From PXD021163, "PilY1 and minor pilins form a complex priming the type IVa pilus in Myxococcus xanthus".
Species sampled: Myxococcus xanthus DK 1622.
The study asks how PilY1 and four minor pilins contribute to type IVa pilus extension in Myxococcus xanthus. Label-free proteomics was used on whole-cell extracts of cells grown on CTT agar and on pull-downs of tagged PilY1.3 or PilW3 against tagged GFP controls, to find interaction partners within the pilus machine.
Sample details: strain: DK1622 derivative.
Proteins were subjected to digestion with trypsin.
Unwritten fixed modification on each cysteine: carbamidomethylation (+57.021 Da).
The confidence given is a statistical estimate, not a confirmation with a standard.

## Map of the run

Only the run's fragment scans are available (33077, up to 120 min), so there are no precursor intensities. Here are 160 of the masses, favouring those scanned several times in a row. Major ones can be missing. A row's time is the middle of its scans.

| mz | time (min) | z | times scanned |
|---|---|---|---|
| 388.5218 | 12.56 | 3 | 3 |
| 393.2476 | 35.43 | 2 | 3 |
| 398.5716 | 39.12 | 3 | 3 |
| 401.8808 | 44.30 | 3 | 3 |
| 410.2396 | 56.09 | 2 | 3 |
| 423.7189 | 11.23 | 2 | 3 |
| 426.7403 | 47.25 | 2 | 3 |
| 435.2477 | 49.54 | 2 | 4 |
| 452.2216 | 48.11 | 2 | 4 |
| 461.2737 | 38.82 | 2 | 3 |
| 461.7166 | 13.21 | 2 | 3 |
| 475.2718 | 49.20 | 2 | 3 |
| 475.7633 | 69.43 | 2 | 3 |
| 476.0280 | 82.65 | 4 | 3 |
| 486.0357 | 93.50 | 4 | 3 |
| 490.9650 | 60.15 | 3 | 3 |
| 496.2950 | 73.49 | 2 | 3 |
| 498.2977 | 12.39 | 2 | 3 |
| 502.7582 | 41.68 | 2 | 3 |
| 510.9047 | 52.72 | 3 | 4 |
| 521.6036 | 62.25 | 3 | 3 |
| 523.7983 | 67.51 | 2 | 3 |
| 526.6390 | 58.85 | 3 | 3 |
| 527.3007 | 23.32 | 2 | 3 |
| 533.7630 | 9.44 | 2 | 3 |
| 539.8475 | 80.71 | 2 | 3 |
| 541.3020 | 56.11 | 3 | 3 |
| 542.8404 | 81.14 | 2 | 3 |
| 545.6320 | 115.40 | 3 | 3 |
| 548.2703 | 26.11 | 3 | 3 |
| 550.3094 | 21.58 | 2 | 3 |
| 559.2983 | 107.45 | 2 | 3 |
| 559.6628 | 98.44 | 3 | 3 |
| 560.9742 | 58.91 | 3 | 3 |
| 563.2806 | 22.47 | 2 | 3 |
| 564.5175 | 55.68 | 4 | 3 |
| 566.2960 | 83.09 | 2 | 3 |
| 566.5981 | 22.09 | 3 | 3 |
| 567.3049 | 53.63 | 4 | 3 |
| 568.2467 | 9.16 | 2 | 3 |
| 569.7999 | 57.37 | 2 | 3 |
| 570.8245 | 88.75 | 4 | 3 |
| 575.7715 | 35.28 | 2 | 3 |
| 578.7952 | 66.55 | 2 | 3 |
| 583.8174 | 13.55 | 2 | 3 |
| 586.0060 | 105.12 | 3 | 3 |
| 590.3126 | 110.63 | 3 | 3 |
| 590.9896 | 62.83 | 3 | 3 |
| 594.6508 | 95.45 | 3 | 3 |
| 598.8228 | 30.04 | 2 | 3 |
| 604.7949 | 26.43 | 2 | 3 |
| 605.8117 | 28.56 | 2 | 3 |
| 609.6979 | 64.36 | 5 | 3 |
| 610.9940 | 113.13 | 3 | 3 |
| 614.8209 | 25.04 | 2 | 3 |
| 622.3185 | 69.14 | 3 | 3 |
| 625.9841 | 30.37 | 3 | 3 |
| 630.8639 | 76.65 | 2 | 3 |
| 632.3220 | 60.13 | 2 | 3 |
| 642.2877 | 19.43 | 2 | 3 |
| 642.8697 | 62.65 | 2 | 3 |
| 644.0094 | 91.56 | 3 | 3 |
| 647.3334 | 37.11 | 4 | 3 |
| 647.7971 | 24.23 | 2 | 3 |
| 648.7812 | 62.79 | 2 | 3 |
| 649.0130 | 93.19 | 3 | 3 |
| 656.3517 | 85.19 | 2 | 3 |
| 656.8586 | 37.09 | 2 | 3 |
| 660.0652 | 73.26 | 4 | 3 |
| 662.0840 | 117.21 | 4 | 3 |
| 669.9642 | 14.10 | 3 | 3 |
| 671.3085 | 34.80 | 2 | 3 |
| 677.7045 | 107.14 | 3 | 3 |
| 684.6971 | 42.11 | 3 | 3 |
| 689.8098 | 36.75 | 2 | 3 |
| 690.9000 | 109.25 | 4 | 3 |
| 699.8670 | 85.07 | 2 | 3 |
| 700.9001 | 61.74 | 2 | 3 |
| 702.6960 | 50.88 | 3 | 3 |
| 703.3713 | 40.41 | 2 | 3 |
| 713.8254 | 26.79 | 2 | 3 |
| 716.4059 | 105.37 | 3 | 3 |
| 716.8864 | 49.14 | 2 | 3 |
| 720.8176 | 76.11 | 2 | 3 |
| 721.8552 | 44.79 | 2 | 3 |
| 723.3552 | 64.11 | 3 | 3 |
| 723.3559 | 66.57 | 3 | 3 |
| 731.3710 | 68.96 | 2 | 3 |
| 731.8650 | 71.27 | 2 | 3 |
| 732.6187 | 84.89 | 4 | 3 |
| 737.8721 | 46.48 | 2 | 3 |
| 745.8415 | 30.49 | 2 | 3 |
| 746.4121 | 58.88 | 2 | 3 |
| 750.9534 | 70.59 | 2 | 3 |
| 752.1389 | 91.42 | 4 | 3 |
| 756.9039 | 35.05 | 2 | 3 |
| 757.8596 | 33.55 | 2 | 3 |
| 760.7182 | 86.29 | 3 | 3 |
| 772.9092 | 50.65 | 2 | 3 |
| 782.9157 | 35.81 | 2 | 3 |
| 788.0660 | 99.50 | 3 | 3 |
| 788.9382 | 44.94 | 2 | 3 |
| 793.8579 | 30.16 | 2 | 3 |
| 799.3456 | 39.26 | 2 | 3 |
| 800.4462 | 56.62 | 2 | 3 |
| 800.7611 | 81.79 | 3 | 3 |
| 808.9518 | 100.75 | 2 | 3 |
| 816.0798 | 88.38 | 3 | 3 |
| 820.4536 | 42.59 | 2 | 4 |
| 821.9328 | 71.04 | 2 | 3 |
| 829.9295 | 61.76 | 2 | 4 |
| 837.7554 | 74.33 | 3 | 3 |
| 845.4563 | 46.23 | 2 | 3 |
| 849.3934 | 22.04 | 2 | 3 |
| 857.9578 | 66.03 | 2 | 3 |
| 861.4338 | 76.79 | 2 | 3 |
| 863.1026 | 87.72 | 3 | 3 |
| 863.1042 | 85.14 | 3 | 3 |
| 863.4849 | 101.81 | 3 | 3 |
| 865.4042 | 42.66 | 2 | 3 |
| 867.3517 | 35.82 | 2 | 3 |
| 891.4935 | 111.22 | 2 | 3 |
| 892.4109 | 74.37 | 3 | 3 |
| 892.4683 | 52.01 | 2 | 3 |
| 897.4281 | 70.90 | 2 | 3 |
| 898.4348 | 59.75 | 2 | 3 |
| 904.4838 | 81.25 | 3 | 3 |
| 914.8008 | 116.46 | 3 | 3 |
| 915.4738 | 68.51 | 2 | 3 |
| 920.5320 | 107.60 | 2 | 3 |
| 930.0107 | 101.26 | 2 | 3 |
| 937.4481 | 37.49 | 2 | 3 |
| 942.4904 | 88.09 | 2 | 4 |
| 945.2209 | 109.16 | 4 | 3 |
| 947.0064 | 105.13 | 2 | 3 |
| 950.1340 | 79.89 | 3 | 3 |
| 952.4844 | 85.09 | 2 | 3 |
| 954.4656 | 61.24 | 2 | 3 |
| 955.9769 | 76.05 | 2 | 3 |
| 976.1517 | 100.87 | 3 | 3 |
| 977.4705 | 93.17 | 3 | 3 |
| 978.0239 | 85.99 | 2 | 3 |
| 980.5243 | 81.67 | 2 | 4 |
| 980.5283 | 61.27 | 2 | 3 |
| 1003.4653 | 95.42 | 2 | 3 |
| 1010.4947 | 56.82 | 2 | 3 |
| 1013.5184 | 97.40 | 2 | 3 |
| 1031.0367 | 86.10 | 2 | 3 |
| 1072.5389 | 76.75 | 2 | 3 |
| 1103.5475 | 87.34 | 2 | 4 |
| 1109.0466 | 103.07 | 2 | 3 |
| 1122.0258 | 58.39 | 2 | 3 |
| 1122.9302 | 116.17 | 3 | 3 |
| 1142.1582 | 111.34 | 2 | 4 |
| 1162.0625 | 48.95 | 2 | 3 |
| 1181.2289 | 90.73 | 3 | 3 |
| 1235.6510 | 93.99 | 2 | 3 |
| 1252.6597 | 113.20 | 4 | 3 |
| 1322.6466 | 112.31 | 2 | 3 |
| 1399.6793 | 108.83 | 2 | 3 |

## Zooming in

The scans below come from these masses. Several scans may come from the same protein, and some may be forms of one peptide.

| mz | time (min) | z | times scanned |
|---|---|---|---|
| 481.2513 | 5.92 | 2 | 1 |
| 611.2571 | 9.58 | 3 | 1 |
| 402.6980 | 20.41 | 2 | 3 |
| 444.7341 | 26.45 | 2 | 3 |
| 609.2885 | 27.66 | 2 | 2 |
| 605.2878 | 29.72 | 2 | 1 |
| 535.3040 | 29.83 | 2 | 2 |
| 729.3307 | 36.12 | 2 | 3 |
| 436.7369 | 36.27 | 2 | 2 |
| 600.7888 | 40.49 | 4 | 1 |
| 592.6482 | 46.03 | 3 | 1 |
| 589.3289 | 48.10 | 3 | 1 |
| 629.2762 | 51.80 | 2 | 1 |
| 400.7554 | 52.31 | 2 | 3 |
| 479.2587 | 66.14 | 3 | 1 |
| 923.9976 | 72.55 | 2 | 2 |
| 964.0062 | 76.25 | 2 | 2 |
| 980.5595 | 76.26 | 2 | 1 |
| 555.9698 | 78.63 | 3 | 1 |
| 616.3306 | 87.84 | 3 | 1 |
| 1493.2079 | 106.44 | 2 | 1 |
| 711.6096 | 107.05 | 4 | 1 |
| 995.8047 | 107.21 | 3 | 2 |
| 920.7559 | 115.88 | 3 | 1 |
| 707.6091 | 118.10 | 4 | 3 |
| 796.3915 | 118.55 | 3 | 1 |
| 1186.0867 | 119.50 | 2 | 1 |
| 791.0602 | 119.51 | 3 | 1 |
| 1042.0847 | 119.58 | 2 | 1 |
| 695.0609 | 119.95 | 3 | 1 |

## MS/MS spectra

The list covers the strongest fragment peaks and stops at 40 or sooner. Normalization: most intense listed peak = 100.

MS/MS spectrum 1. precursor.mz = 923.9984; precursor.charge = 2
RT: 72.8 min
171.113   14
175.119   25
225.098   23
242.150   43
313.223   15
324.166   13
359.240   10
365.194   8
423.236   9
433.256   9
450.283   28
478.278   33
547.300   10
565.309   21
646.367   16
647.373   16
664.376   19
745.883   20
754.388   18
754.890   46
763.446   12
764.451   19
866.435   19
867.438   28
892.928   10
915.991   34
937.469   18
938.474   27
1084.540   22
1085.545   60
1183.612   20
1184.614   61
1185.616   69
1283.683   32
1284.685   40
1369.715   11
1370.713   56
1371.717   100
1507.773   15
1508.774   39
Peak labels: 175.119 = y1; 359.240 = y3; 866.435 = y8; 937.469 = y9; 1084.540 = y10; 1183.612 = y11; 1369.715 = y13; 171.113 = b2; 242.150 = b3; 478.278 = b5; 565.309 = b6; 664.376 = b7; 763.446 = b8; 547.300 = b6-H2O; 646.367 = b7-H2O; 450.283 = a5; 324.166 = internal VHS; 365.194 = internal GAVH; 423.236 = internal VHSV
Sequence: IGAVHSVVFAGFSSEALR 0.99
Source protein: Acetyl-coenzyme A synthetase (acsA, Q1D030)

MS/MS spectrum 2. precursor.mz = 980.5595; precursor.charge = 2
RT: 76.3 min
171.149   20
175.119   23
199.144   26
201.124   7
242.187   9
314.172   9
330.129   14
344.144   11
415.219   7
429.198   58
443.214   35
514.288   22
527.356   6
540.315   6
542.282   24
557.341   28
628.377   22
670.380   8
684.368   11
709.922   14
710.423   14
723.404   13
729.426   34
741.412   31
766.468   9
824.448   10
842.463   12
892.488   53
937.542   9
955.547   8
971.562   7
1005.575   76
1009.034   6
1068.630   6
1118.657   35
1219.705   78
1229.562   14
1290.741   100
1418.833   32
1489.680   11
Peak labels: 175.119 = y1; 557.341 = y5; 628.377 = y6; 729.426 = y7; 892.488 = y8; 1005.575 = y9; 1118.657 = y10; 1219.705 = y11; 1290.741 = y12; 1418.833 = y13; 709.922 = y13 2+; 766.468 = y14 2+; 199.144 = b2; 314.172 = b3; 429.198 = b4; 542.282 = b5; 670.380 = b6; 741.412 = b7; 842.463 = b8; 955.547 = b9; 1068.630 = b10; 540.315 = y5-NH3; 723.404 = b7-H2O; 824.448 = b8-H2O; 937.542 = b9-H2O; 171.149 = a2; 514.288 = a5; 971.562 = precursor-H2O 2+; 242.187 = internal LK; 330.129 = internal VDD; 344.144 = internal DDL; 443.214 = internal VDDL; 710.423 = y13 2+ M+1
Sequence: VVDDLKATILYTAPTALR 0.99
Source protein: Acetyl-coenzyme A synthetase (acsA, Q1D030)

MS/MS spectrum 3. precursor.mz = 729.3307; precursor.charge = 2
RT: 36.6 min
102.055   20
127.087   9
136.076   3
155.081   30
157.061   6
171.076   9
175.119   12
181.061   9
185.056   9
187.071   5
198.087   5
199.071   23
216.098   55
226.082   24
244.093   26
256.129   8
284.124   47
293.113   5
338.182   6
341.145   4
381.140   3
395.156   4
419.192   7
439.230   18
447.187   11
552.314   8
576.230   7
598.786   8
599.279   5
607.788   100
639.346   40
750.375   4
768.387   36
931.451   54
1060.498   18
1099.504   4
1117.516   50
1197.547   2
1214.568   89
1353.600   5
Peak labels: 175.119 = y1; 338.182 = y2; 439.230 = y3; 552.314 = y4; 639.346 = y5; 768.387 = y6; 931.451 = y7; 1060.498 = y8; 1117.516 = y9; 1214.568 = y10; 607.788 = y10 2+; 244.093 = b2; 341.145 = b3; 750.375 = y6-H2O; 1099.504 = y9-H2O; 1197.547 = y10-NH3; 598.786 = y10-H2O 2+; 599.279 = y10-NH3 2+; 226.082 = b2-H2O; 381.140 = b4-NH3; 216.098 = a2; 127.087 = internal PG-CO; 155.081 = internal PG; 187.071 = internal GE; 284.124 = internal EPG; 293.113 = internal EY; 447.187 = internal PGEY; 576.230 = internal PGEYE; 102.055 = immonium E; 136.076 = immonium Y
Sequence: NEPGEYESITYR 0.99
Source protein: Acetyl-coenzyme A synthetase (acsA, Q1D030)

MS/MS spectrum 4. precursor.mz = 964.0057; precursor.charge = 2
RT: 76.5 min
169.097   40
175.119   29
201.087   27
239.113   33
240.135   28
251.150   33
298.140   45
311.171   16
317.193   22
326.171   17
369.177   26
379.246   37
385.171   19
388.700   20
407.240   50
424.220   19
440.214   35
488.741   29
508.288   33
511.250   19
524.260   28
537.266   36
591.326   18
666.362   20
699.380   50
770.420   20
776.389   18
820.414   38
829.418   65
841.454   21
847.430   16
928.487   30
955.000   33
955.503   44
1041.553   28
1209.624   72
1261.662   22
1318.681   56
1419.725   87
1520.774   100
Peak labels: 175.119 = y1; 829.418 = y7; 928.487 = y8; 1318.681 = y12; 1419.725 = y13; 1520.774 = y14; 407.240 = b4; 508.288 = b5; 666.362 = b7; 1261.662 = b12; 820.414 = y15-H2O 2+; 591.326 = b6-H2O; 379.246 = a4; 955.000 = precursor-H2O 2+; 955.503 = precursor-NH3 2+; 239.113 = internal HT; 251.150 = internal LH
Sequence: GVLHTTGGYLVYAATTFR 0.99
Source protein: Acetyl-coenzyme A synthetase (acsA, Q1D030)

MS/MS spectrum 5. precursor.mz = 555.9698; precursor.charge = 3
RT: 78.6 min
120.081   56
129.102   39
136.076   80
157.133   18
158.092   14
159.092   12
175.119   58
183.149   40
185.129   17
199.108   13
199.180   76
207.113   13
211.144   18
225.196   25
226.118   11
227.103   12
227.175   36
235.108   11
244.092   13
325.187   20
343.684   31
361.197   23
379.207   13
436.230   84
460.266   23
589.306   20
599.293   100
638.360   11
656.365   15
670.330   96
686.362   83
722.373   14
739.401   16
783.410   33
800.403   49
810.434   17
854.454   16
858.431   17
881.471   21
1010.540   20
Peak labels: 175.119 = y1; 361.197 = y2; 460.266 = y3; 589.306 = y4; 686.362 = y5; 343.684 = y5 2+; 800.403 = y6; 1010.540 = y8; 227.175 = b2; 656.365 = b7; 158.092 = y1-NH3; 199.180 = a2; 325.187 = internal PIN; 159.092 = immonium W
Sequence: LLGSVGEPINPEVWR 0.99
Source protein: Acetyl-coenzyme A synthetase (acsA, Q1D030)

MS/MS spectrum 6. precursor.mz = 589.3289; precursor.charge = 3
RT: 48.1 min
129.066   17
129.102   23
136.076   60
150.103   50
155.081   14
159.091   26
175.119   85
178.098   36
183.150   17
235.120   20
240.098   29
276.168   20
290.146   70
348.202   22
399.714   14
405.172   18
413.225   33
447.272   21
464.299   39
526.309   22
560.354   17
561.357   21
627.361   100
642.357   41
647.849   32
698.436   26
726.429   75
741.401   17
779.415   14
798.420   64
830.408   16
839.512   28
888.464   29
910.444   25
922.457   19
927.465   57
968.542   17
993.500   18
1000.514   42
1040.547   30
Peak labels: 175.119 = y1; 276.168 = y2; 413.225 = y3; 526.309 = y4; 741.401 = y6; 798.420 = y7; 399.714 = y7 2+; 927.465 = y8; 1040.547 = y9; 464.299 = b4; 627.361 = b5; 726.429 = b6; 839.512 = b7; 910.444 = y8-NH3; 447.272 = b4-NH3; 698.436 = a6; 136.076 = immonium Y
Sequence: RPPIYVLEGNTLHTR 0.99
Source protein: Oxidoreductase, 2-nitropropane dioxygenase family (MXAN_0483, Q1DF20)

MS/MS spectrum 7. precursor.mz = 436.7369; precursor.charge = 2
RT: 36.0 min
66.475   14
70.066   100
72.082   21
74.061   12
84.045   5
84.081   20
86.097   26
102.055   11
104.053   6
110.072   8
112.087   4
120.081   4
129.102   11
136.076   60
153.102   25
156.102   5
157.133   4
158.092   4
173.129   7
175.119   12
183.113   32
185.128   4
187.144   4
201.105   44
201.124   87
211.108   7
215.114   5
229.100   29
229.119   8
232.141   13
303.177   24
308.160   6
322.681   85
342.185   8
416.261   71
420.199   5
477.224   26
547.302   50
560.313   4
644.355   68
Peak labels: 175.119 = y1; 232.141 = y2; 303.177 = y3; 416.261 = y4; 547.302 = y5; 644.355 = y6; 322.681 = y6 2+; 229.119 = b2; 158.092 = y1-NH3; 215.114 = y2-NH3; 211.108 = b2-H2O; 308.160 = b3-H2O; 102.055 = a1; 201.124 = a2; 157.133 = internal LA-CO; 185.128 = internal LA; 201.105 = internal PM-CO; 229.100 = internal PM; 342.185 = internal PML; 70.066 = immonium P; 72.082 = immonium V; 84.045 = immonium E-H2O; 86.097 = immonium L/I; 104.053 = immonium M; 112.087 = immonium R-NH3
Sequence: EVPMLAGR 0.99
Source protein: Acetyl-coenzyme A synthetase (acsA, Q1D030)

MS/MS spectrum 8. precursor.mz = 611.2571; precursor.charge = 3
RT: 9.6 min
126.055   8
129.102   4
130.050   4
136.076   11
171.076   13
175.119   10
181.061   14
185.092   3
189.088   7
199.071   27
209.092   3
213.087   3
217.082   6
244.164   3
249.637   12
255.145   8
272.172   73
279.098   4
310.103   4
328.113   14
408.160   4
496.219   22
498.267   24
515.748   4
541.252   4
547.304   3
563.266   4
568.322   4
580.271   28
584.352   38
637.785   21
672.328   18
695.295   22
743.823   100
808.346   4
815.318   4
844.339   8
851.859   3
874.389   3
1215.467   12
Peak labels: 175.119 = y1; 272.172 = y2; 498.267 = y4; 249.637 = y4 2+; 672.328 = y6; 874.389 = y8; 515.748 = y9 2+; 580.271 = y10 2+; 637.785 = y11 2+; 695.295 = y12 2+; 743.823 = y13 2+; 496.219 = y13 3+; 808.346 = y14 2+; 851.859 = y15 2+; 217.082 = b2; 255.145 = y2-NH3; 199.071 = b2-H2O; 328.113 = b3-H2O; 189.088 = a2; 185.092 = internal SP; 213.087 = internal PD
Sequence: ESEPDDERSDSSPEPR 0.99
Source protein: Oxidoreductase, 2-nitropropane dioxygenase family (MXAN_0483, Q1DF20)

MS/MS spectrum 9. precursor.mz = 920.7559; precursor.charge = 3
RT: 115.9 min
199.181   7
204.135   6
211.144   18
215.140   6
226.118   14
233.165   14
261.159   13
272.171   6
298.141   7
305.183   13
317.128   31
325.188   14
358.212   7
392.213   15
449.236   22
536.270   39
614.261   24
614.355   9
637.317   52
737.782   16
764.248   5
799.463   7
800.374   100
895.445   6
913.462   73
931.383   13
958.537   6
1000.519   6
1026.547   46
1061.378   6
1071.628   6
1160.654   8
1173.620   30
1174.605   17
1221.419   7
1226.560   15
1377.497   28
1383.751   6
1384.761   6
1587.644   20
Peak labels: 204.135 = y2; 305.183 = y3; 392.213 = y4; 449.236 = y5; 536.270 = y6; 637.317 = y7; 800.374 = y8; 913.462 = y9; 1026.547 = y10; 1173.620 = y11; 1383.751 = y13; 317.128 = b3; 614.261 = b6; 931.383 = b8; 1377.497 = b12; 1587.644 = b14; 895.445 = y9-H2O; 211.144 = internal PL; 233.165 = internal LF-CO; 261.159 = internal LF; 298.141 = internal PAE; 358.212 = internal PLF; 1384.761 = y13 M+1
Sequence: GVCPAEWMDSEDPLFILYTSGSTGK 0.99
Source protein: Acetyl-coenzyme A synthetase (acsA, Q1D030)

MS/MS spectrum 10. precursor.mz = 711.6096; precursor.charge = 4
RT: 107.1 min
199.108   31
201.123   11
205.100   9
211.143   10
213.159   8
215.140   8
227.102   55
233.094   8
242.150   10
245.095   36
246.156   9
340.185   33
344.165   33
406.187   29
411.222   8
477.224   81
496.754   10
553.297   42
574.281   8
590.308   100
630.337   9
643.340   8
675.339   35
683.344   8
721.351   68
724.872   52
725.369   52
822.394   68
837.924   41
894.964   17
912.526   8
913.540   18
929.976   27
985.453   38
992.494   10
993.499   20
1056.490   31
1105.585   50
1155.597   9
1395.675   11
Peak labels: 246.156 = y2; 406.187 = y3; 477.224 = y4; 590.308 = y5; 721.351 = y6; 822.394 = y7; 985.453 = y8; 1056.490 = y9; 1395.675 = y12; 992.494 = b8; 496.754 = b8 2+; 1105.585 = b9; 553.297 = b9 2+; 675.339 = b11 2+; 724.872 = b12 2+; 837.924 = b14 2+; 929.976 = b16 2+; 199.108 = internal PE-CO; 205.100 = internal TM-CO; 211.143 = internal LP; 227.102 = internal PE; 233.094 = internal TM; 245.095 = internal PM(ox); 340.185 = internal PEL; 344.165 = internal PM(ox)V; 411.222 = internal PELA; 683.344 = internal PM(ox)VPEL; 725.369 = b12 2+ M+1
Sequence: KGDRVCIYLPM(ox)VPELAYTMLACAR 0.99
Source protein: Acetyl-coenzyme A synthetase (acsA, Q1D030)

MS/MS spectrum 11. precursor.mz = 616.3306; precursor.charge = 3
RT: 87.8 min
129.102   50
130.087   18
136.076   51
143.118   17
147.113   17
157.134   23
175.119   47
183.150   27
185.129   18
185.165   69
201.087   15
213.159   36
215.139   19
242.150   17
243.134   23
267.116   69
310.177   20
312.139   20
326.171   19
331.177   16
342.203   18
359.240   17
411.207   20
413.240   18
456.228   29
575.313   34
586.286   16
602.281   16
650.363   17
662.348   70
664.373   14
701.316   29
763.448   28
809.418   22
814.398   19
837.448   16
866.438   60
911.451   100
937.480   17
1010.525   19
The same neutral mass as scan 1, in a different charge state, but 15 min later. The peaks in common include that scan's b3, b7, b8, y1, y3, y8 and y9.
Peak labels: 175.119 = y1; 359.240 = y3; 575.313 = y5; 662.348 = y6; 809.418 = y7; 866.438 = y8; 937.480 = y9; 242.150 = b3; 664.373 = b7; 763.448 = b8; 143.118 = a2
Sequence: IGAVHSVVFAGFSSEALR 0.99
Source protein: Acetyl-coenzyme A synthetase (acsA, Q1D030)

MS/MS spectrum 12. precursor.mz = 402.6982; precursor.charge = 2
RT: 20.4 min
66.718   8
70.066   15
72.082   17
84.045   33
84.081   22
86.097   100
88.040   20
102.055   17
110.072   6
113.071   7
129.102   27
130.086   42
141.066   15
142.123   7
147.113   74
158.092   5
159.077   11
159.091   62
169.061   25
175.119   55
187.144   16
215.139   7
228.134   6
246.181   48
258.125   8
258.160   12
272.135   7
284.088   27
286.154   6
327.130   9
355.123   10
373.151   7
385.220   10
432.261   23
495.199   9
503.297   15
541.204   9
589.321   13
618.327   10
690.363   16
Peak labels: 147.113 = y1; 246.181 = y2; 432.261 = y3; 503.297 = y4; 618.327 = y5; 129.102 = y1-H2O; 130.086 = y1-NH3; 169.061 = b2-H2O; 284.088 = b3-H2O; 355.123 = b4-H2O; 541.204 = b5-H2O; 102.055 = a1; 159.077 = a2; 258.125 = internal AW; 258.160 = internal WV-CO; 286.154 = internal WV; 373.151 = internal DAW; 72.082 = immonium V; 84.045 = immonium E-H2O; 84.081 = immonium K-NH3; 88.040 = immonium D; 159.091 = immonium W
Sequence: EGDAWVK 0.99
Source protein: Acetyl-coenzyme A synthetase (acsA, Q1D030)

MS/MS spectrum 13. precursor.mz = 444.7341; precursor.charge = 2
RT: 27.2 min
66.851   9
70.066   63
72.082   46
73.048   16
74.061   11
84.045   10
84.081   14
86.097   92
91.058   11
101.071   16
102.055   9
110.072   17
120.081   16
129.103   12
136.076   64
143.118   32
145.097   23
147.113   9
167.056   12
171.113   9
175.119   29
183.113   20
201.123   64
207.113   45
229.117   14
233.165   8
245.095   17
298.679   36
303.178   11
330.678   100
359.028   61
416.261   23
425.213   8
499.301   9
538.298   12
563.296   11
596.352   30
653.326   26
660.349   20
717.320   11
Compared with scan 7, the neutral mass is about 15.99 Da heavier. Recurring here: that scan's b2, y1, y3 and y4. Moved by the same mass, divided by the ion's charge: that scan's y5 to 563.296, y6 to 660.349, y6 2+ to 330.678.
Peak labels: 175.119 = y1; 303.178 = y3; 416.261 = y4; 563.296 = y5; 660.349 = y6; 330.678 = y6 2+; 229.117 = b2; 499.301 = y5-CH4SO; 596.352 = y6-CH4SO; 298.679 = y6-CH4SO 2+; 102.055 = a1; 201.123 = a2; 245.095 = internal PM(ox); 70.066 = immonium P; 72.082 = immonium V; 84.045 = immonium E-H2O; 86.097 = immonium L/I
Sequence: EVPM(ox)LAGR 0.99
Source protein: Acetyl-coenzyme A synthetase (acsA, Q1D030)

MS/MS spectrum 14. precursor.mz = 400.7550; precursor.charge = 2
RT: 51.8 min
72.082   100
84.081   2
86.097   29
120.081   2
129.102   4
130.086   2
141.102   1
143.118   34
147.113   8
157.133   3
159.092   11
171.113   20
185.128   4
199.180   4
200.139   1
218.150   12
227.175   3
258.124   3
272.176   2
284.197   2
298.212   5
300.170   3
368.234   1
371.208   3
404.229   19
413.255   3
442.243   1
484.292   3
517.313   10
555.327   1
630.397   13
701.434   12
Peak labels: 147.113 = y1; 218.150 = y2; 404.229 = y3; 517.313 = y4; 630.397 = y5; 701.434 = y6; 171.113 = b2; 284.197 = b3; 129.102 = y1-H2O; 130.086 = y1-NH3; 200.139 = y2-H2O; 143.118 = a2; 157.133 = internal AI-CO; 185.128 = internal AI; 199.180 = internal II-CO; 227.175 = internal II; 258.124 = internal WA; 272.176 = internal IW-CO; 298.212 = internal AII; 300.170 = internal IW; 371.208 = internal IWA; 413.255 = internal IIW; 484.292 = internal AIIW; 72.082 = immonium V; 84.081 = immonium K-NH3; 86.097 = immonium L/I; 159.092 = immonium W
Sequence: VAIIWAK 0.99
Source protein: Acetyl-coenzyme A synthetase (acsA, Q1D030)

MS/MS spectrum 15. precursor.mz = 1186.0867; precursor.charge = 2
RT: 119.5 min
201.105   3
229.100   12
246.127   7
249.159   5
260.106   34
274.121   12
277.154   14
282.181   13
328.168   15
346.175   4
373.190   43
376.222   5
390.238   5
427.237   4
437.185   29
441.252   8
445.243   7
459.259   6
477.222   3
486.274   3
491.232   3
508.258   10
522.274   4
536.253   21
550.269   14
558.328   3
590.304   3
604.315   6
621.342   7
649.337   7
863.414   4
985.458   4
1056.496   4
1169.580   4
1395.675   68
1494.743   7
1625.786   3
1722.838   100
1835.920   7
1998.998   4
Against scan 10, this peptide measures about 472.25 Da lighter. The peaks in common include that scan's y4, y5, y8, y9 and y12.
Peak labels: 477.222 = y4; 590.304 = y5; 985.458 = y8; 1056.496 = y9; 1169.580 = y10; 1395.675 = y12; 1494.743 = y13; 1625.786 = y14; 1722.838 = y15; 1835.920 = y16; 1998.998 = y17; 260.106 = b2; 373.190 = b3; 536.253 = b4; 649.337 = b5; 508.258 = a4; 621.342 = a5; 201.105 = internal PM-CO; 229.100 = internal PM; 246.127 = internal CI-CO; 249.159 = internal IY-CO; 274.121 = internal CI; 277.154 = internal IY; 328.168 = internal PMV; 390.238 = internal IYL; 437.185 = internal CIY; 441.252 = internal LPMV; 550.269 = internal CIYL
Sequence: VCIYLPMVPELAYTMLACAR 0.99
Source protein: Acetyl-coenzyme A synthetase (acsA, Q1D030)

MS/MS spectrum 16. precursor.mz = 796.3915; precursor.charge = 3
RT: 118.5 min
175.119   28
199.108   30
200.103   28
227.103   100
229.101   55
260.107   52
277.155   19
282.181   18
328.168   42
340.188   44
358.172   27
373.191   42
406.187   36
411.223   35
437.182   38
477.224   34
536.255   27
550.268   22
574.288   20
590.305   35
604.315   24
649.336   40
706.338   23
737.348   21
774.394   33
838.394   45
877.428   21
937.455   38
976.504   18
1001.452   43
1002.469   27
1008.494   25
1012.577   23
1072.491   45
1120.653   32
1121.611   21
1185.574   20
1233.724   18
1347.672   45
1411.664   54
Relative to scan 15, this peptide measures about 15.99 Da heavier. Shared peaks include that scan's b2, b3, b4, b5, y4 and y5. Shifted by that mass: that scan's y8 to 1001.452, y9 to 1072.491, y10 to 1185.574, y12 to 1411.664.
Peak labels: 175.119 = y1; 406.187 = y3; 477.224 = y4; 590.305 = y5; 737.348 = y6; 838.394 = y7; 1001.452 = y8; 1072.491 = y9; 1185.574 = y10; 1411.664 = y12; 706.338 = y12 2+; 260.107 = b2; 373.191 = b3; 536.255 = b4; 649.336 = b5; 877.428 = b7; 976.504 = b8; 774.394 = y7-CH4SO; 937.455 = y8-CH4SO; 1008.494 = y9-CH4SO; 1347.672 = y12-CH4SO; 199.108 = internal PE-CO; 227.103 = internal PE; 229.101 = internal PM; 277.155 = internal IY; 328.168 = internal PMV; 340.188 = internal PEL; 411.223 = internal PELA; 437.182 = internal CIY; 550.268 = internal CIYL; 574.288 = internal PELAY
Sequence: VCIYLPMVPELAYTM(ox)LACAR 0.99
Source protein: Acetyl-coenzyme A synthetase (acsA, Q1D030)

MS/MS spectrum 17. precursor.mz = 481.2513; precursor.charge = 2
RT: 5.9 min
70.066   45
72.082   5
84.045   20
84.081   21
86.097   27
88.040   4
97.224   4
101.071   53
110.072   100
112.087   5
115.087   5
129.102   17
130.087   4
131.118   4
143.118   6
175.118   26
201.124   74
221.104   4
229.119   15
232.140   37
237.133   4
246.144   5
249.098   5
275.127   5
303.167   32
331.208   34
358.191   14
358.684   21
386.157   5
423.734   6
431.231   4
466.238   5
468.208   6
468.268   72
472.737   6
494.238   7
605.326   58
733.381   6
Peak labels: 175.118 = y1; 232.140 = y2; 331.208 = y3; 468.268 = y4; 605.326 = y5; 303.167 = y5 2+; 733.381 = y6; 423.734 = y7 2+; 229.119 = b2; 494.238 = b4; 358.684 = y6-NH3 2+; 88.040 = a1; 201.124 = a2; 466.238 = a4; 472.737 = precursor-NH3 2+; 237.133 = internal HV; 275.127 = internal HH; 72.082 = immonium V; 84.045 = immonium Q-NH3; 86.097 = immonium L/I; 101.071 = immonium Q; 110.072 = immonium H; 112.087 = immonium R-NH3
Sequence: DLQHHVGR 0.99
Source protein: Acetyl-coenzyme A synthetase (acsA, Q1D030)

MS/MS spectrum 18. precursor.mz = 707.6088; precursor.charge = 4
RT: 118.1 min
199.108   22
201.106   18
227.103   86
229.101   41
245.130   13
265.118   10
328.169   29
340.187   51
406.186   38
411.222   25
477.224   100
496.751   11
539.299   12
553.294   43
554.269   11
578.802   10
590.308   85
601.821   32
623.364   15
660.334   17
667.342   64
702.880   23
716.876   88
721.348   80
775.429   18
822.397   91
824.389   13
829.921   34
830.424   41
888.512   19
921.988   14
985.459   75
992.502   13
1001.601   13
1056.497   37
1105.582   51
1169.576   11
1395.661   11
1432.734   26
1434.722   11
Compared with scan 10, this peptide measures about 16.00 Da lighter. Recurring here: scan 10's b9 2+, y3, y4, y5, y6, y7, y8 and y9. Moved by the same mass, divided by the ion's charge: scan 10's b11 2+ to 667.342, b12 2+ to 716.876, b14 2+ to 829.921, b16 2+ to 921.988.
Peak labels: 406.186 = y3; 477.224 = y4; 590.308 = y5; 721.348 = y6; 822.397 = y7; 985.459 = y8; 1056.497 = y9; 1169.576 = y10; 992.502 = b8; 496.751 = b8 2+; 1105.582 = b9; 553.294 = b9 2+; 601.821 = b10 2+; 667.342 = b11 2+; 1432.734 = b12; 716.876 = b12 2+; 829.921 = b14 2+; 921.988 = b16 2+; 539.299 = b5-NH3; 199.108 = internal PE-CO; 201.106 = internal PM-CO; 227.103 = internal PE; 229.101 = internal PM; 245.130 = internal ML; 265.118 = internal YT; 328.169 = internal PMV; 340.187 = internal PEL; 411.222 = internal PELA; 830.424 = b14 2+ M+1
Sequence: KGDRVCIYLPMVPELAYTMLACAR 0.99
Source protein: Acetyl-coenzyme A synthetase (acsA, Q1D030)

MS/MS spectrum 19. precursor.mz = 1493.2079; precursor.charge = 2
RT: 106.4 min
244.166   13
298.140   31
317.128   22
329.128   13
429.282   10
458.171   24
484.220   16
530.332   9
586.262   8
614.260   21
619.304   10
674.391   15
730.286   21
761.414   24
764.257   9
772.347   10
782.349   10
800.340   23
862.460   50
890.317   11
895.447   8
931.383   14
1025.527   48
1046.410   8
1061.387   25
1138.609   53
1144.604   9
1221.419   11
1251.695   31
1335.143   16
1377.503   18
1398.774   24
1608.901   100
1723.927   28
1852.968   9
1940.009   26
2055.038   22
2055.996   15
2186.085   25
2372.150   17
Against scan 9, the neutral mass is about 225.16 Da heavier. The peaks in common include scan 9's b3, b6, b8 and b12. Moved by the same mass: that scan's y2 to 429.282 (y4 here), y3 to 530.332 (y5 here), y5 to 674.391 (y7 here), y6 to 761.414 (y8 here), y7 to 862.460 (y9 here).
Peak labels: 244.166 = y2; 429.282 = y4; 530.332 = y5; 674.391 = y7; 761.414 = y8; 862.460 = y9; 1025.527 = y10; 1138.609 = y11; 1251.695 = y12; 1398.774 = y13; 1608.901 = y15; 1723.927 = y16; 1852.968 = y17; 1940.009 = y18; 2055.038 = y19; 2186.085 = y20; 2372.150 = y21; 1335.143 = y24 2+; 317.128 = b3; 614.260 = b6; 800.340 = b7; 931.383 = b8; 1046.410 = b9; 1377.503 = b12; 586.262 = a6; 772.347 = a7; 298.140 = internal PAE; 329.128 = internal CPA; 458.171 = internal CPAE; 484.220 = internal PAEW; 730.286 = internal PAEWMD
Sequence: GVCPAEWMDSEDPLFILYTSGSTGKPK 0.99
Source protein: Acetyl-coenzyme A synthetase (acsA, Q1D030)

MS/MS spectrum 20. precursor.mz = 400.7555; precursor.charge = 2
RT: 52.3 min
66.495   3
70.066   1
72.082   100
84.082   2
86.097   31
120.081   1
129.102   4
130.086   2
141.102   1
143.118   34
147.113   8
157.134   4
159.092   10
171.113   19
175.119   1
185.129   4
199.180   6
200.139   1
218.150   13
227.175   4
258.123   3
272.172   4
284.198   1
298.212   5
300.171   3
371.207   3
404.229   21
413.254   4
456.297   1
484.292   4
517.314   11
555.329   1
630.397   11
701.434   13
Same precursor as scan 14. The peaks in common include scan 14's b2, b3, y1, y2, y3, y4, y5 and y6.
Peak labels: 147.113 = y1; 218.150 = y2; 404.229 = y3; 517.314 = y4; 630.397 = y5; 701.434 = y6; 171.113 = b2; 284.198 = b3; 129.102 = y1-H2O; 130.086 = y1-NH3; 200.139 = y2-H2O; 143.118 = a2; 157.134 = internal AI-CO; 185.129 = internal AI; 199.180 = internal II-CO; 227.175 = internal II; 258.123 = internal WA; 298.212 = internal AII; 300.171 = internal IW; 371.207 = internal IWA; 413.254 = internal IIW; 484.292 = internal AIIW; 72.082 = immonium V; 84.082 = immonium K-NH3; 86.097 = immonium L/I; 159.092 = immonium W
Sequence: VAIIWAK 0.99
Source protein: Acetyl-coenzyme A synthetase (acsA, Q1D030)

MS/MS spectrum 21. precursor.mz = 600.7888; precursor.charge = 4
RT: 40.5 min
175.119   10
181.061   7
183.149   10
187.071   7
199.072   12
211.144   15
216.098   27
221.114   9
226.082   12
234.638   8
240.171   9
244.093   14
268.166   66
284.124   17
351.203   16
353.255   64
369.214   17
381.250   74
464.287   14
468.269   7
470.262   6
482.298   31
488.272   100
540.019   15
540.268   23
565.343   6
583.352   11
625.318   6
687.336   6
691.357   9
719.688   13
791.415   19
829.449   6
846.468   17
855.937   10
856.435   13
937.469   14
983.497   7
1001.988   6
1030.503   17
Peak labels: 175.119 = y1; 468.269 = y4; 234.638 = y4 2+; 846.468 = y7; 691.357 = y11 2+; 791.415 = y13 2+; 855.937 = y14 2+; 937.469 = y15 2+; 625.318 = y15 3+; 1001.988 = y16 2+; 1030.503 = y17 2+; 687.336 = y17 3+; 719.688 = y18 3+; 540.019 = y18 4+; 244.093 = b2; 829.449 = y7-NH3; 226.082 = b2-H2O; 216.098 = a2; 284.124 = internal EPG; 540.268 = y18 4+ M+1; 856.435 = y14 2+ M+1
Sequence: NEPGEYESITYRDLQHHVGR 0.99
Source protein: Acetyl-coenzyme A synthetase (acsA, Q1D030)

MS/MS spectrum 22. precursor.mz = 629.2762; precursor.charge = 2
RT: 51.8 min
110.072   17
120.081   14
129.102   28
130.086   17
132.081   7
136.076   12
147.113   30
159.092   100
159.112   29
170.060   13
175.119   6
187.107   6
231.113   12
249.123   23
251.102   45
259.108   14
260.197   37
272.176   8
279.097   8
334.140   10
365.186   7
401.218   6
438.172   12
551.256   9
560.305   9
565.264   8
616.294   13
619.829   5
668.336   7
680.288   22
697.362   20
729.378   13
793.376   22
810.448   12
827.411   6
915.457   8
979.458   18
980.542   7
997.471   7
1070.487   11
Peak labels: 147.113 = y1; 365.186 = y3; 565.264 = y5; 680.288 = y6; 793.376 = y7; 979.458 = y8; 279.097 = b2; 129.102 = y1-H2O; 130.086 = y1-NH3; 616.294 = y6-CH4SO; 729.378 = y7-CH4SO; 915.457 = y8-CH4SO; 251.102 = a2; 136.076 = immonium Y; 159.092 = immonium W
Sequence: DYWLDAEM(ox)AK 0.99
Source protein: Acetyl-coenzyme A synthetase (acsA, Q1D030)
Likely interfering peptide: EFGLLHNADLK [z=2] - 260.197 = y2; 334.140 = b3; 560.305 = b5; 697.362 = b6; 810.448 = y7; 997.471 = b9

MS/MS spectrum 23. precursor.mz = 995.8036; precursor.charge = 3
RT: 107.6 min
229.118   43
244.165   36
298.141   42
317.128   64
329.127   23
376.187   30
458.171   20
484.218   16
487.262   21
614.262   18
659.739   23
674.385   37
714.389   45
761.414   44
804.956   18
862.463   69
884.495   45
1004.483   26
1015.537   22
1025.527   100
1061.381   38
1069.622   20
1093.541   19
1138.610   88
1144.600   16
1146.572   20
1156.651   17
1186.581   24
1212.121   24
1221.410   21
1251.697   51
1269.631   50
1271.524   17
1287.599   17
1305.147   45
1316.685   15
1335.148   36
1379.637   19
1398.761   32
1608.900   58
Same neutral mass as scan 19, at another charge. Shared peaks include scan 19's y8, y9, y10, y11, y12, y13, y15 and y24 2+.
Peak labels: 244.165 = y2; 674.385 = y7; 761.414 = y8; 862.463 = y9; 1025.527 = y10; 1138.610 = y11; 1251.697 = y12; 1398.761 = y13; 1608.900 = y15; 804.956 = y15 2+; 1093.541 = y20 2+; 1186.581 = y21 2+; 1335.148 = y24 2+; 317.128 = b3; 614.262 = b6; 298.141 = internal PAE; 329.127 = internal CPA; 458.171 = internal CPAE; 484.218 = internal PAEW
Sequence: GVCPAEWMDSEDPLFILYTSGSTGKPK 0.90
Source protein: Acetyl-coenzyme A synthetase (acsA, Q1D030)

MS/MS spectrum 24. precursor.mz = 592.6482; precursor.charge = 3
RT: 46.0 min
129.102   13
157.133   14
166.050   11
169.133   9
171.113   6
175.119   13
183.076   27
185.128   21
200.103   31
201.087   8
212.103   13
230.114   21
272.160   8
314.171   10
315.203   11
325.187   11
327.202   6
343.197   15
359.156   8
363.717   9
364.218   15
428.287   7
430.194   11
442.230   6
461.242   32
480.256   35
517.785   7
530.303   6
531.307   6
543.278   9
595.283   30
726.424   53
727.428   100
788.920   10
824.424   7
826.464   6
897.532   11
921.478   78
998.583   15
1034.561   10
Peak labels: 175.119 = y1; 480.256 = y4; 595.283 = y5; 824.424 = y7; 921.478 = y8; 461.242 = y8 2+; 1034.561 = y9; 517.785 = y9 2+; 788.920 = y14 2+; 200.103 = b2; 183.076 = b2-NH3; 314.171 = internal EAL; 327.202 = internal PTK; 359.156 = internal TQE; 430.194 = internal TQEA; 442.230 = internal QEAL
Sequence: AQTQEALIPTKDAFSR 0.90
Source protein: Acetyl-coenzyme A synthetase (acsA, Q1D030)

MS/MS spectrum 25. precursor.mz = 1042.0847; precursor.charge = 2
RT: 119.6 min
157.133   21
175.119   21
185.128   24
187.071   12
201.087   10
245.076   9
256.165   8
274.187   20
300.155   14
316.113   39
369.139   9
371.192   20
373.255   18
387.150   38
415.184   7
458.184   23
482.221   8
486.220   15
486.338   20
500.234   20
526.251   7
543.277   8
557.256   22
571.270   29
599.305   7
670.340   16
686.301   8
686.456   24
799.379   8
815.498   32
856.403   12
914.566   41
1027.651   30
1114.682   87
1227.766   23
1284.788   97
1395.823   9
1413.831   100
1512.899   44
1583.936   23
Peak labels: 175.119 = y1; 274.187 = y2; 373.255 = y3; 486.338 = y4; 686.456 = y6; 815.498 = y7; 914.566 = y8; 1027.651 = y9; 1114.682 = y10; 1227.766 = y11; 1284.788 = y12; 1413.831 = y13; 1512.899 = y14; 1583.936 = y15; 185.128 = b2; 256.165 = b3; 371.192 = b4; 500.234 = b5; 571.270 = b6; 670.340 = b7; 799.379 = b8; 856.403 = b9; 1395.823 = y13-H2O; 482.221 = b5-H2O; 157.133 = a2; 543.277 = a6; 187.071 = internal AD; 201.087 = internal EA; 245.076 = internal DE; 300.155 = internal IAD; 316.113 = internal ADE; 387.150 = internal ADEA; 415.184 = internal DEAV
Sequence: AIADEAVEGLSLVESILVVR 0.99
Source protein: Acetyl-coenzyme A synthetase (acsA, Q1D030)

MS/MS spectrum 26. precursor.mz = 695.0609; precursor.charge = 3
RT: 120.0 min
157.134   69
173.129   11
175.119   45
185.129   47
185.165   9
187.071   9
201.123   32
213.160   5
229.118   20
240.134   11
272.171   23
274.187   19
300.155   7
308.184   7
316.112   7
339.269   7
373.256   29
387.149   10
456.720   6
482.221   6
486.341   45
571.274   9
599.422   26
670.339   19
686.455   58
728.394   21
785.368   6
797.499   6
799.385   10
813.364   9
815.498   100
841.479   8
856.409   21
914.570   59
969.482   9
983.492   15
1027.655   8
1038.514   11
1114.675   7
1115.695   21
The same neutral mass as scan 25, in a different charge state and at about the same time. Recurring here: that scan's y2, y3, y4, y6, y7, y8, y9 and y10.
Peak labels: 175.119 = y1; 274.187 = y2; 373.256 = y3; 486.341 = y4; 599.422 = y5; 686.455 = y6; 815.498 = y7; 914.570 = y8; 1027.655 = y9; 1114.675 = y10; 185.129 = b2; 571.274 = b6; 670.339 = b7; 799.385 = b8; 856.409 = b9; 969.482 = b10; 797.499 = y7-H2O; 482.221 = b5-H2O; 1038.514 = b11-H2O; 157.134 = a2; 173.129 = internal LS-CO; 185.165 = internal LV-CO; 187.071 = internal AD; 201.123 = internal LS; 213.160 = internal LV; 229.118 = internal VE; 300.155 = internal IAD; 316.112 = internal ADE; 387.149 = internal ADEA
Sequence: AIADEAVEGLSLVESILVVR 0.99
Source protein: Acetyl-coenzyme A synthetase (acsA, Q1D030)

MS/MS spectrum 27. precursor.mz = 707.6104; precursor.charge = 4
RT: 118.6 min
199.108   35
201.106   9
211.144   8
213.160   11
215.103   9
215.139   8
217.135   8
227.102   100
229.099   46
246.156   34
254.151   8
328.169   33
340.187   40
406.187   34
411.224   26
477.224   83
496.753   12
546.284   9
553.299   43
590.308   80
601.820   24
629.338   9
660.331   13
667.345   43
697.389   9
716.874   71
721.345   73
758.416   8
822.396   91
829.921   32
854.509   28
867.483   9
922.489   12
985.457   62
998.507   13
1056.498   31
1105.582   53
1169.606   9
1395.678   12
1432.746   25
Same precursor as scan 18. Recurring here: scan 18's b14 2+, y3, y4, y5, y6, y7, y8 and y9.
Peak labels: 246.156 = y2; 406.187 = y3; 477.224 = y4; 590.308 = y5; 721.345 = y6; 822.396 = y7; 985.457 = y8; 1056.498 = y9; 1395.678 = y12; 496.753 = b8 2+; 1105.582 = b9; 553.299 = b9 2+; 601.820 = b10 2+; 667.345 = b11 2+; 1432.746 = b12; 716.874 = b12 2+; 829.921 = b14 2+; 199.108 = internal PE-CO; 201.106 = internal PM-CO; 211.144 = internal LP; 227.102 = internal PE; 229.099 = internal PM; 328.169 = internal PMV; 340.187 = internal PEL; 411.224 = internal PELA
Sequence: KGDRVCIYLPMVPELAYTMLACAR 0.99
Source protein: Acetyl-coenzyme A synthetase (acsA, Q1D030)

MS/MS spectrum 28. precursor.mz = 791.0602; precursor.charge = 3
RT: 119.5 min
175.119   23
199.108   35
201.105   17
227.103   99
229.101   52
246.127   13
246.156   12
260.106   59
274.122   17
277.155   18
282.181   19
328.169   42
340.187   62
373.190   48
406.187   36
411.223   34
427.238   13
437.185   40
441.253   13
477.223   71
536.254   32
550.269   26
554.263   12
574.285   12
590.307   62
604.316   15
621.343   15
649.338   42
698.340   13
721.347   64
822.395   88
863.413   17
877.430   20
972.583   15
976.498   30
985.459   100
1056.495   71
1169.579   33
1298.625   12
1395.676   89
Same neutral mass as scan 15, at another charge and at about the same time. The peaks in common include scan 15's b4, b5, y4, y5, y8, y9, y10 and y12.
Peak labels: 175.119 = y1; 246.156 = y2; 406.187 = y3; 477.223 = y4; 590.307 = y5; 721.347 = y6; 822.395 = y7; 985.459 = y8; 1056.495 = y9; 1169.579 = y10; 1298.625 = y11; 1395.676 = y12; 698.340 = y12 2+; 260.106 = b2; 373.190 = b3; 536.254 = b4; 649.338 = b5; 877.430 = b7; 976.498 = b8; 621.343 = a5; 199.108 = internal PE-CO; 201.105 = internal PM-CO; 227.103 = internal PE; 229.101 = internal PM; 246.127 = internal CI-CO; 274.122 = internal CI; 277.155 = internal IY; 328.169 = internal PMV; 340.187 = internal PEL; 411.223 = internal PELA; 437.185 = internal CIY; 441.253 = internal LPMV; 550.269 = internal CIYL; 554.263 = internal PMVPE; 574.285 = internal PELAY
Sequence: VCIYLPMVPELAYTMLACAR 0.99
Source protein: Acetyl-coenzyme A synthetase (acsA, Q1D030)

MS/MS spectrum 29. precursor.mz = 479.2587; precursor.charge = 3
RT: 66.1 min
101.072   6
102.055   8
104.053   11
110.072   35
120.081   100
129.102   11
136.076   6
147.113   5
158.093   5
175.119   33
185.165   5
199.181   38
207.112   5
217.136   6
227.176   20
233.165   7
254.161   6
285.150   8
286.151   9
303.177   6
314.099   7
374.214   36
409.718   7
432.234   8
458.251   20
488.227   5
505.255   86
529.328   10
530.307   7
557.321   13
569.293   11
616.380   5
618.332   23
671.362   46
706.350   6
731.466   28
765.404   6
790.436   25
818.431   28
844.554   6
Peak labels: 175.119 = y1; 303.177 = y2; 374.214 = y3; 505.255 = y4; 765.404 = y6; 254.161 = b2; 458.251 = b4; 557.321 = b5; 671.362 = b6; 818.431 = b7; 409.718 = b7 2+; 158.093 = y1-NH3; 286.151 = y2-NH3; 488.227 = y4-NH3; 529.328 = a5; 790.436 = a7; 101.072 = immonium Q; 104.053 = immonium M; 120.081 = immonium F
Sequence: RPFGVNFLMAQR 0.99
Source protein: Oxidoreductase, 2-nitropropane dioxygenase family (MXAN_0483, Q1DF20)

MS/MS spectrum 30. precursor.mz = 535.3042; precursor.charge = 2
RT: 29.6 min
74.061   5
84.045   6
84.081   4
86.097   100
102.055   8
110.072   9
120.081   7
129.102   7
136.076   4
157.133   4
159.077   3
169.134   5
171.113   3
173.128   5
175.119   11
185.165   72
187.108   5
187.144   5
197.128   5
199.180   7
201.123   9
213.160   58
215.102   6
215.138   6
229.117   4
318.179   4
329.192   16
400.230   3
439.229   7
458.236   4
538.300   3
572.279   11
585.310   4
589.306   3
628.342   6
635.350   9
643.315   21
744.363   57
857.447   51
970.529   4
Peak labels: 175.119 = y1; 329.192 = y3; 458.236 = y4; 572.279 = y5; 643.315 = y6; 744.363 = y7; 857.447 = y8; 970.529 = y9; 213.160 = b2; 185.165 = a2; 187.144 = internal IT-CO; 197.128 = internal IT-H2O; 215.138 = internal IT; 74.061 = immonium T; 84.045 = immonium E-H2O; 86.097 = immonium L/I; 102.055 = immonium E
Sequence: VLITANEGPR 0.99
Source protein: Acetyl-coenzyme A synthetase (acsA, Q1D030)

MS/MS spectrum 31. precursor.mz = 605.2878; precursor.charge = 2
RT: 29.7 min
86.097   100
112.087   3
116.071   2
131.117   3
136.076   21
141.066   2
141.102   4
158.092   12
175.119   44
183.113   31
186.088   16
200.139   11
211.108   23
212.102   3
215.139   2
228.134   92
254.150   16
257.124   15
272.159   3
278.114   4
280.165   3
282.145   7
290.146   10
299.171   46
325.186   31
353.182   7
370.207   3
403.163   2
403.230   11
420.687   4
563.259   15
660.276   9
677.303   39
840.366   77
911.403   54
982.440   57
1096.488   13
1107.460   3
Peak labels: 175.119 = y1; 290.146 = y2; 403.230 = y3; 563.259 = y4; 677.303 = y5; 840.366 = y6; 420.687 = y6 2+; 911.403 = y7; 982.440 = y8; 1096.488 = y9; 228.134 = b2; 299.171 = b3; 370.207 = b4; 158.092 = y1-NH3; 660.276 = y5-NH3; 211.108 = b2-NH3; 282.145 = b3-NH3; 353.182 = b4-NH3; 200.139 = a2; 186.088 = internal NA; 257.124 = internal NAA; 278.114 = internal YN; 86.097 = immonium L/I; 112.087 = immonium R-NH3; 136.076 = immonium Y
Sequence: LNAAYNCIDR 0.99
Source protein: Acetyl-coenzyme A synthetase (acsA, Q1D030)

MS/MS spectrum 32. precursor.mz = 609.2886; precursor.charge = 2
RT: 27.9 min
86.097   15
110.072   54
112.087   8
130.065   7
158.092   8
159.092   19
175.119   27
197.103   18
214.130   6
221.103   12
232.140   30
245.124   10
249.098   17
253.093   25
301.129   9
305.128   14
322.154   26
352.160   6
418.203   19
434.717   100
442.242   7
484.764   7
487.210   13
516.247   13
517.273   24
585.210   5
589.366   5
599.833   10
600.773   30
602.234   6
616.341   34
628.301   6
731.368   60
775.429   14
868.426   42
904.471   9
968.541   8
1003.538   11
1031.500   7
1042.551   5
Peak labels: 175.119 = y1; 232.140 = y2; 418.203 = y4; 517.273 = y5; 616.341 = y6; 731.368 = y7; 868.426 = y8; 434.717 = y8 2+; 516.247 = y9 2+; 487.210 = b3; 602.234 = b4; 158.092 = y1-NH3; 322.154 = a2; 600.773 = precursor-NH3 2+; 253.093 = internal HD; 301.129 = internal YH; 352.160 = internal HDV; 110.072 = immonium H; 112.087 = immonium R-NH3; 159.092 = immonium W
Sequence: WYHDVVGEGR 0.99
Source protein: Acetyl-coenzyme A synthetase (acsA, Q1D030)
Likely interfering peptide: GRVEGELTLSR [z=2] - 214.130 = b2; 442.242 = b4; 589.366 = y5; 628.301 = b6; 775.429 = y7; 904.471 = y8; 1003.538 = y9; 1042.551 = b10

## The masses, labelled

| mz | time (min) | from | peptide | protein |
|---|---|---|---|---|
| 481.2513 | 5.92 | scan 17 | DLQHHVGR | acsA |
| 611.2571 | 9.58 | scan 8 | ESEPDDERSDSSPEPR | Oxidoreductase, 2-nitropropane dioxygenase family (Q1DF20) |
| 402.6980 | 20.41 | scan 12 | EGDAWVK | acsA |
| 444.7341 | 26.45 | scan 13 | EVPM(ox)LAGR | acsA |
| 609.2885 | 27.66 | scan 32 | WYHDVVGEGR | acsA |
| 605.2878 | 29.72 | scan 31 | LNAAYNCIDR | acsA |
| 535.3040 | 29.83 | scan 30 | VLITANEGPR | acsA |
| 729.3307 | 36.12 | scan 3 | NEPGEYESITYR | acsA |
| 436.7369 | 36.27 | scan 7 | EVPMLAGR | acsA |
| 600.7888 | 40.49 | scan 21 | NEPGEYESITYRDLQHHVGR | acsA |
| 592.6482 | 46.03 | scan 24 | AQTQEALIPTKDAFSR | acsA |
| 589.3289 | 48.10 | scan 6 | RPPIYVLEGNTLHTR | Oxidoreductase, 2-nitropropane dioxygenase family (Q1DF20) |
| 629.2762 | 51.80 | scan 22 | DYWLDAEM(ox)AK | acsA |
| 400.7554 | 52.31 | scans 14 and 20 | VAIIWAK | acsA |
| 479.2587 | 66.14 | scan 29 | RPFGVNFLMAQR | Oxidoreductase, 2-nitropropane dioxygenase family (Q1DF20) |
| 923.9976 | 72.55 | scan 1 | IGAVHSVVFAGFSSEALR | acsA |
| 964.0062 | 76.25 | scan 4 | GVLHTTGGYLVYAATTFR | acsA |
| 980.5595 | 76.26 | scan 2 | VVDDLKATILYTAPTALR | acsA |
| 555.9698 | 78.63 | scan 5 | LLGSVGEPINPEVWR | acsA |
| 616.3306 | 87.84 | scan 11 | IGAVHSVVFAGFSSEALR | acsA |
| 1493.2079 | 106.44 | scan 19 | GVCPAEWMDSEDPLFILYTSGSTGKPK | acsA |
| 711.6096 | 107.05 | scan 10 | KGDRVCIYLPM(ox)VPELAYTMLACAR | acsA |
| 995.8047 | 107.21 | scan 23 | GVCPAEWMDSEDPLFILYTSGSTGKPK | acsA |
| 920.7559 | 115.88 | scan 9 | GVCPAEWMDSEDPLFILYTSGSTGK | acsA |
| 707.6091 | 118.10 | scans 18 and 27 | KGDRVCIYLPMVPELAYTMLACAR | acsA |
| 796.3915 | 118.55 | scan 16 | VCIYLPMVPELAYTM(ox)LACAR | acsA |
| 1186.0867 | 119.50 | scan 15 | VCIYLPMVPELAYTMLACAR | acsA |
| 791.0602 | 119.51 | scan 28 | VCIYLPMVPELAYTMLACAR | acsA |
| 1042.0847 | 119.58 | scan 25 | AIADEAVEGLSLVESILVVR | acsA |
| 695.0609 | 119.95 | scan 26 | AIADEAVEGLSLVESILVVR | acsA |

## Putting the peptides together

- Scans 1, 2, 3, 4, 5, 7, 9, 10, 11, 12, 13, 14, 15, 16, 17, 18, 19, 20, 21, 22, 23, 24, 25, 26, 27, 28, 30, 31 and 32: 20 peptides of Acetyl-coenzyme A synthetase (acsA, Q1D030). These scans cover residues 2-17, 76-85, 94-120, 132-173, 183-192, 201-220, 225-242, 245-289, 344-361, 366-372 and 381-405 of its 654 residues.
- Scans 6, 8 and 29: 3 peptides of Oxidoreductase, 2-nitropropane dioxygenase family (MXAN_0483, Q1DF20). These scans cover residues 15-45 and 105-116 of its 396 residues.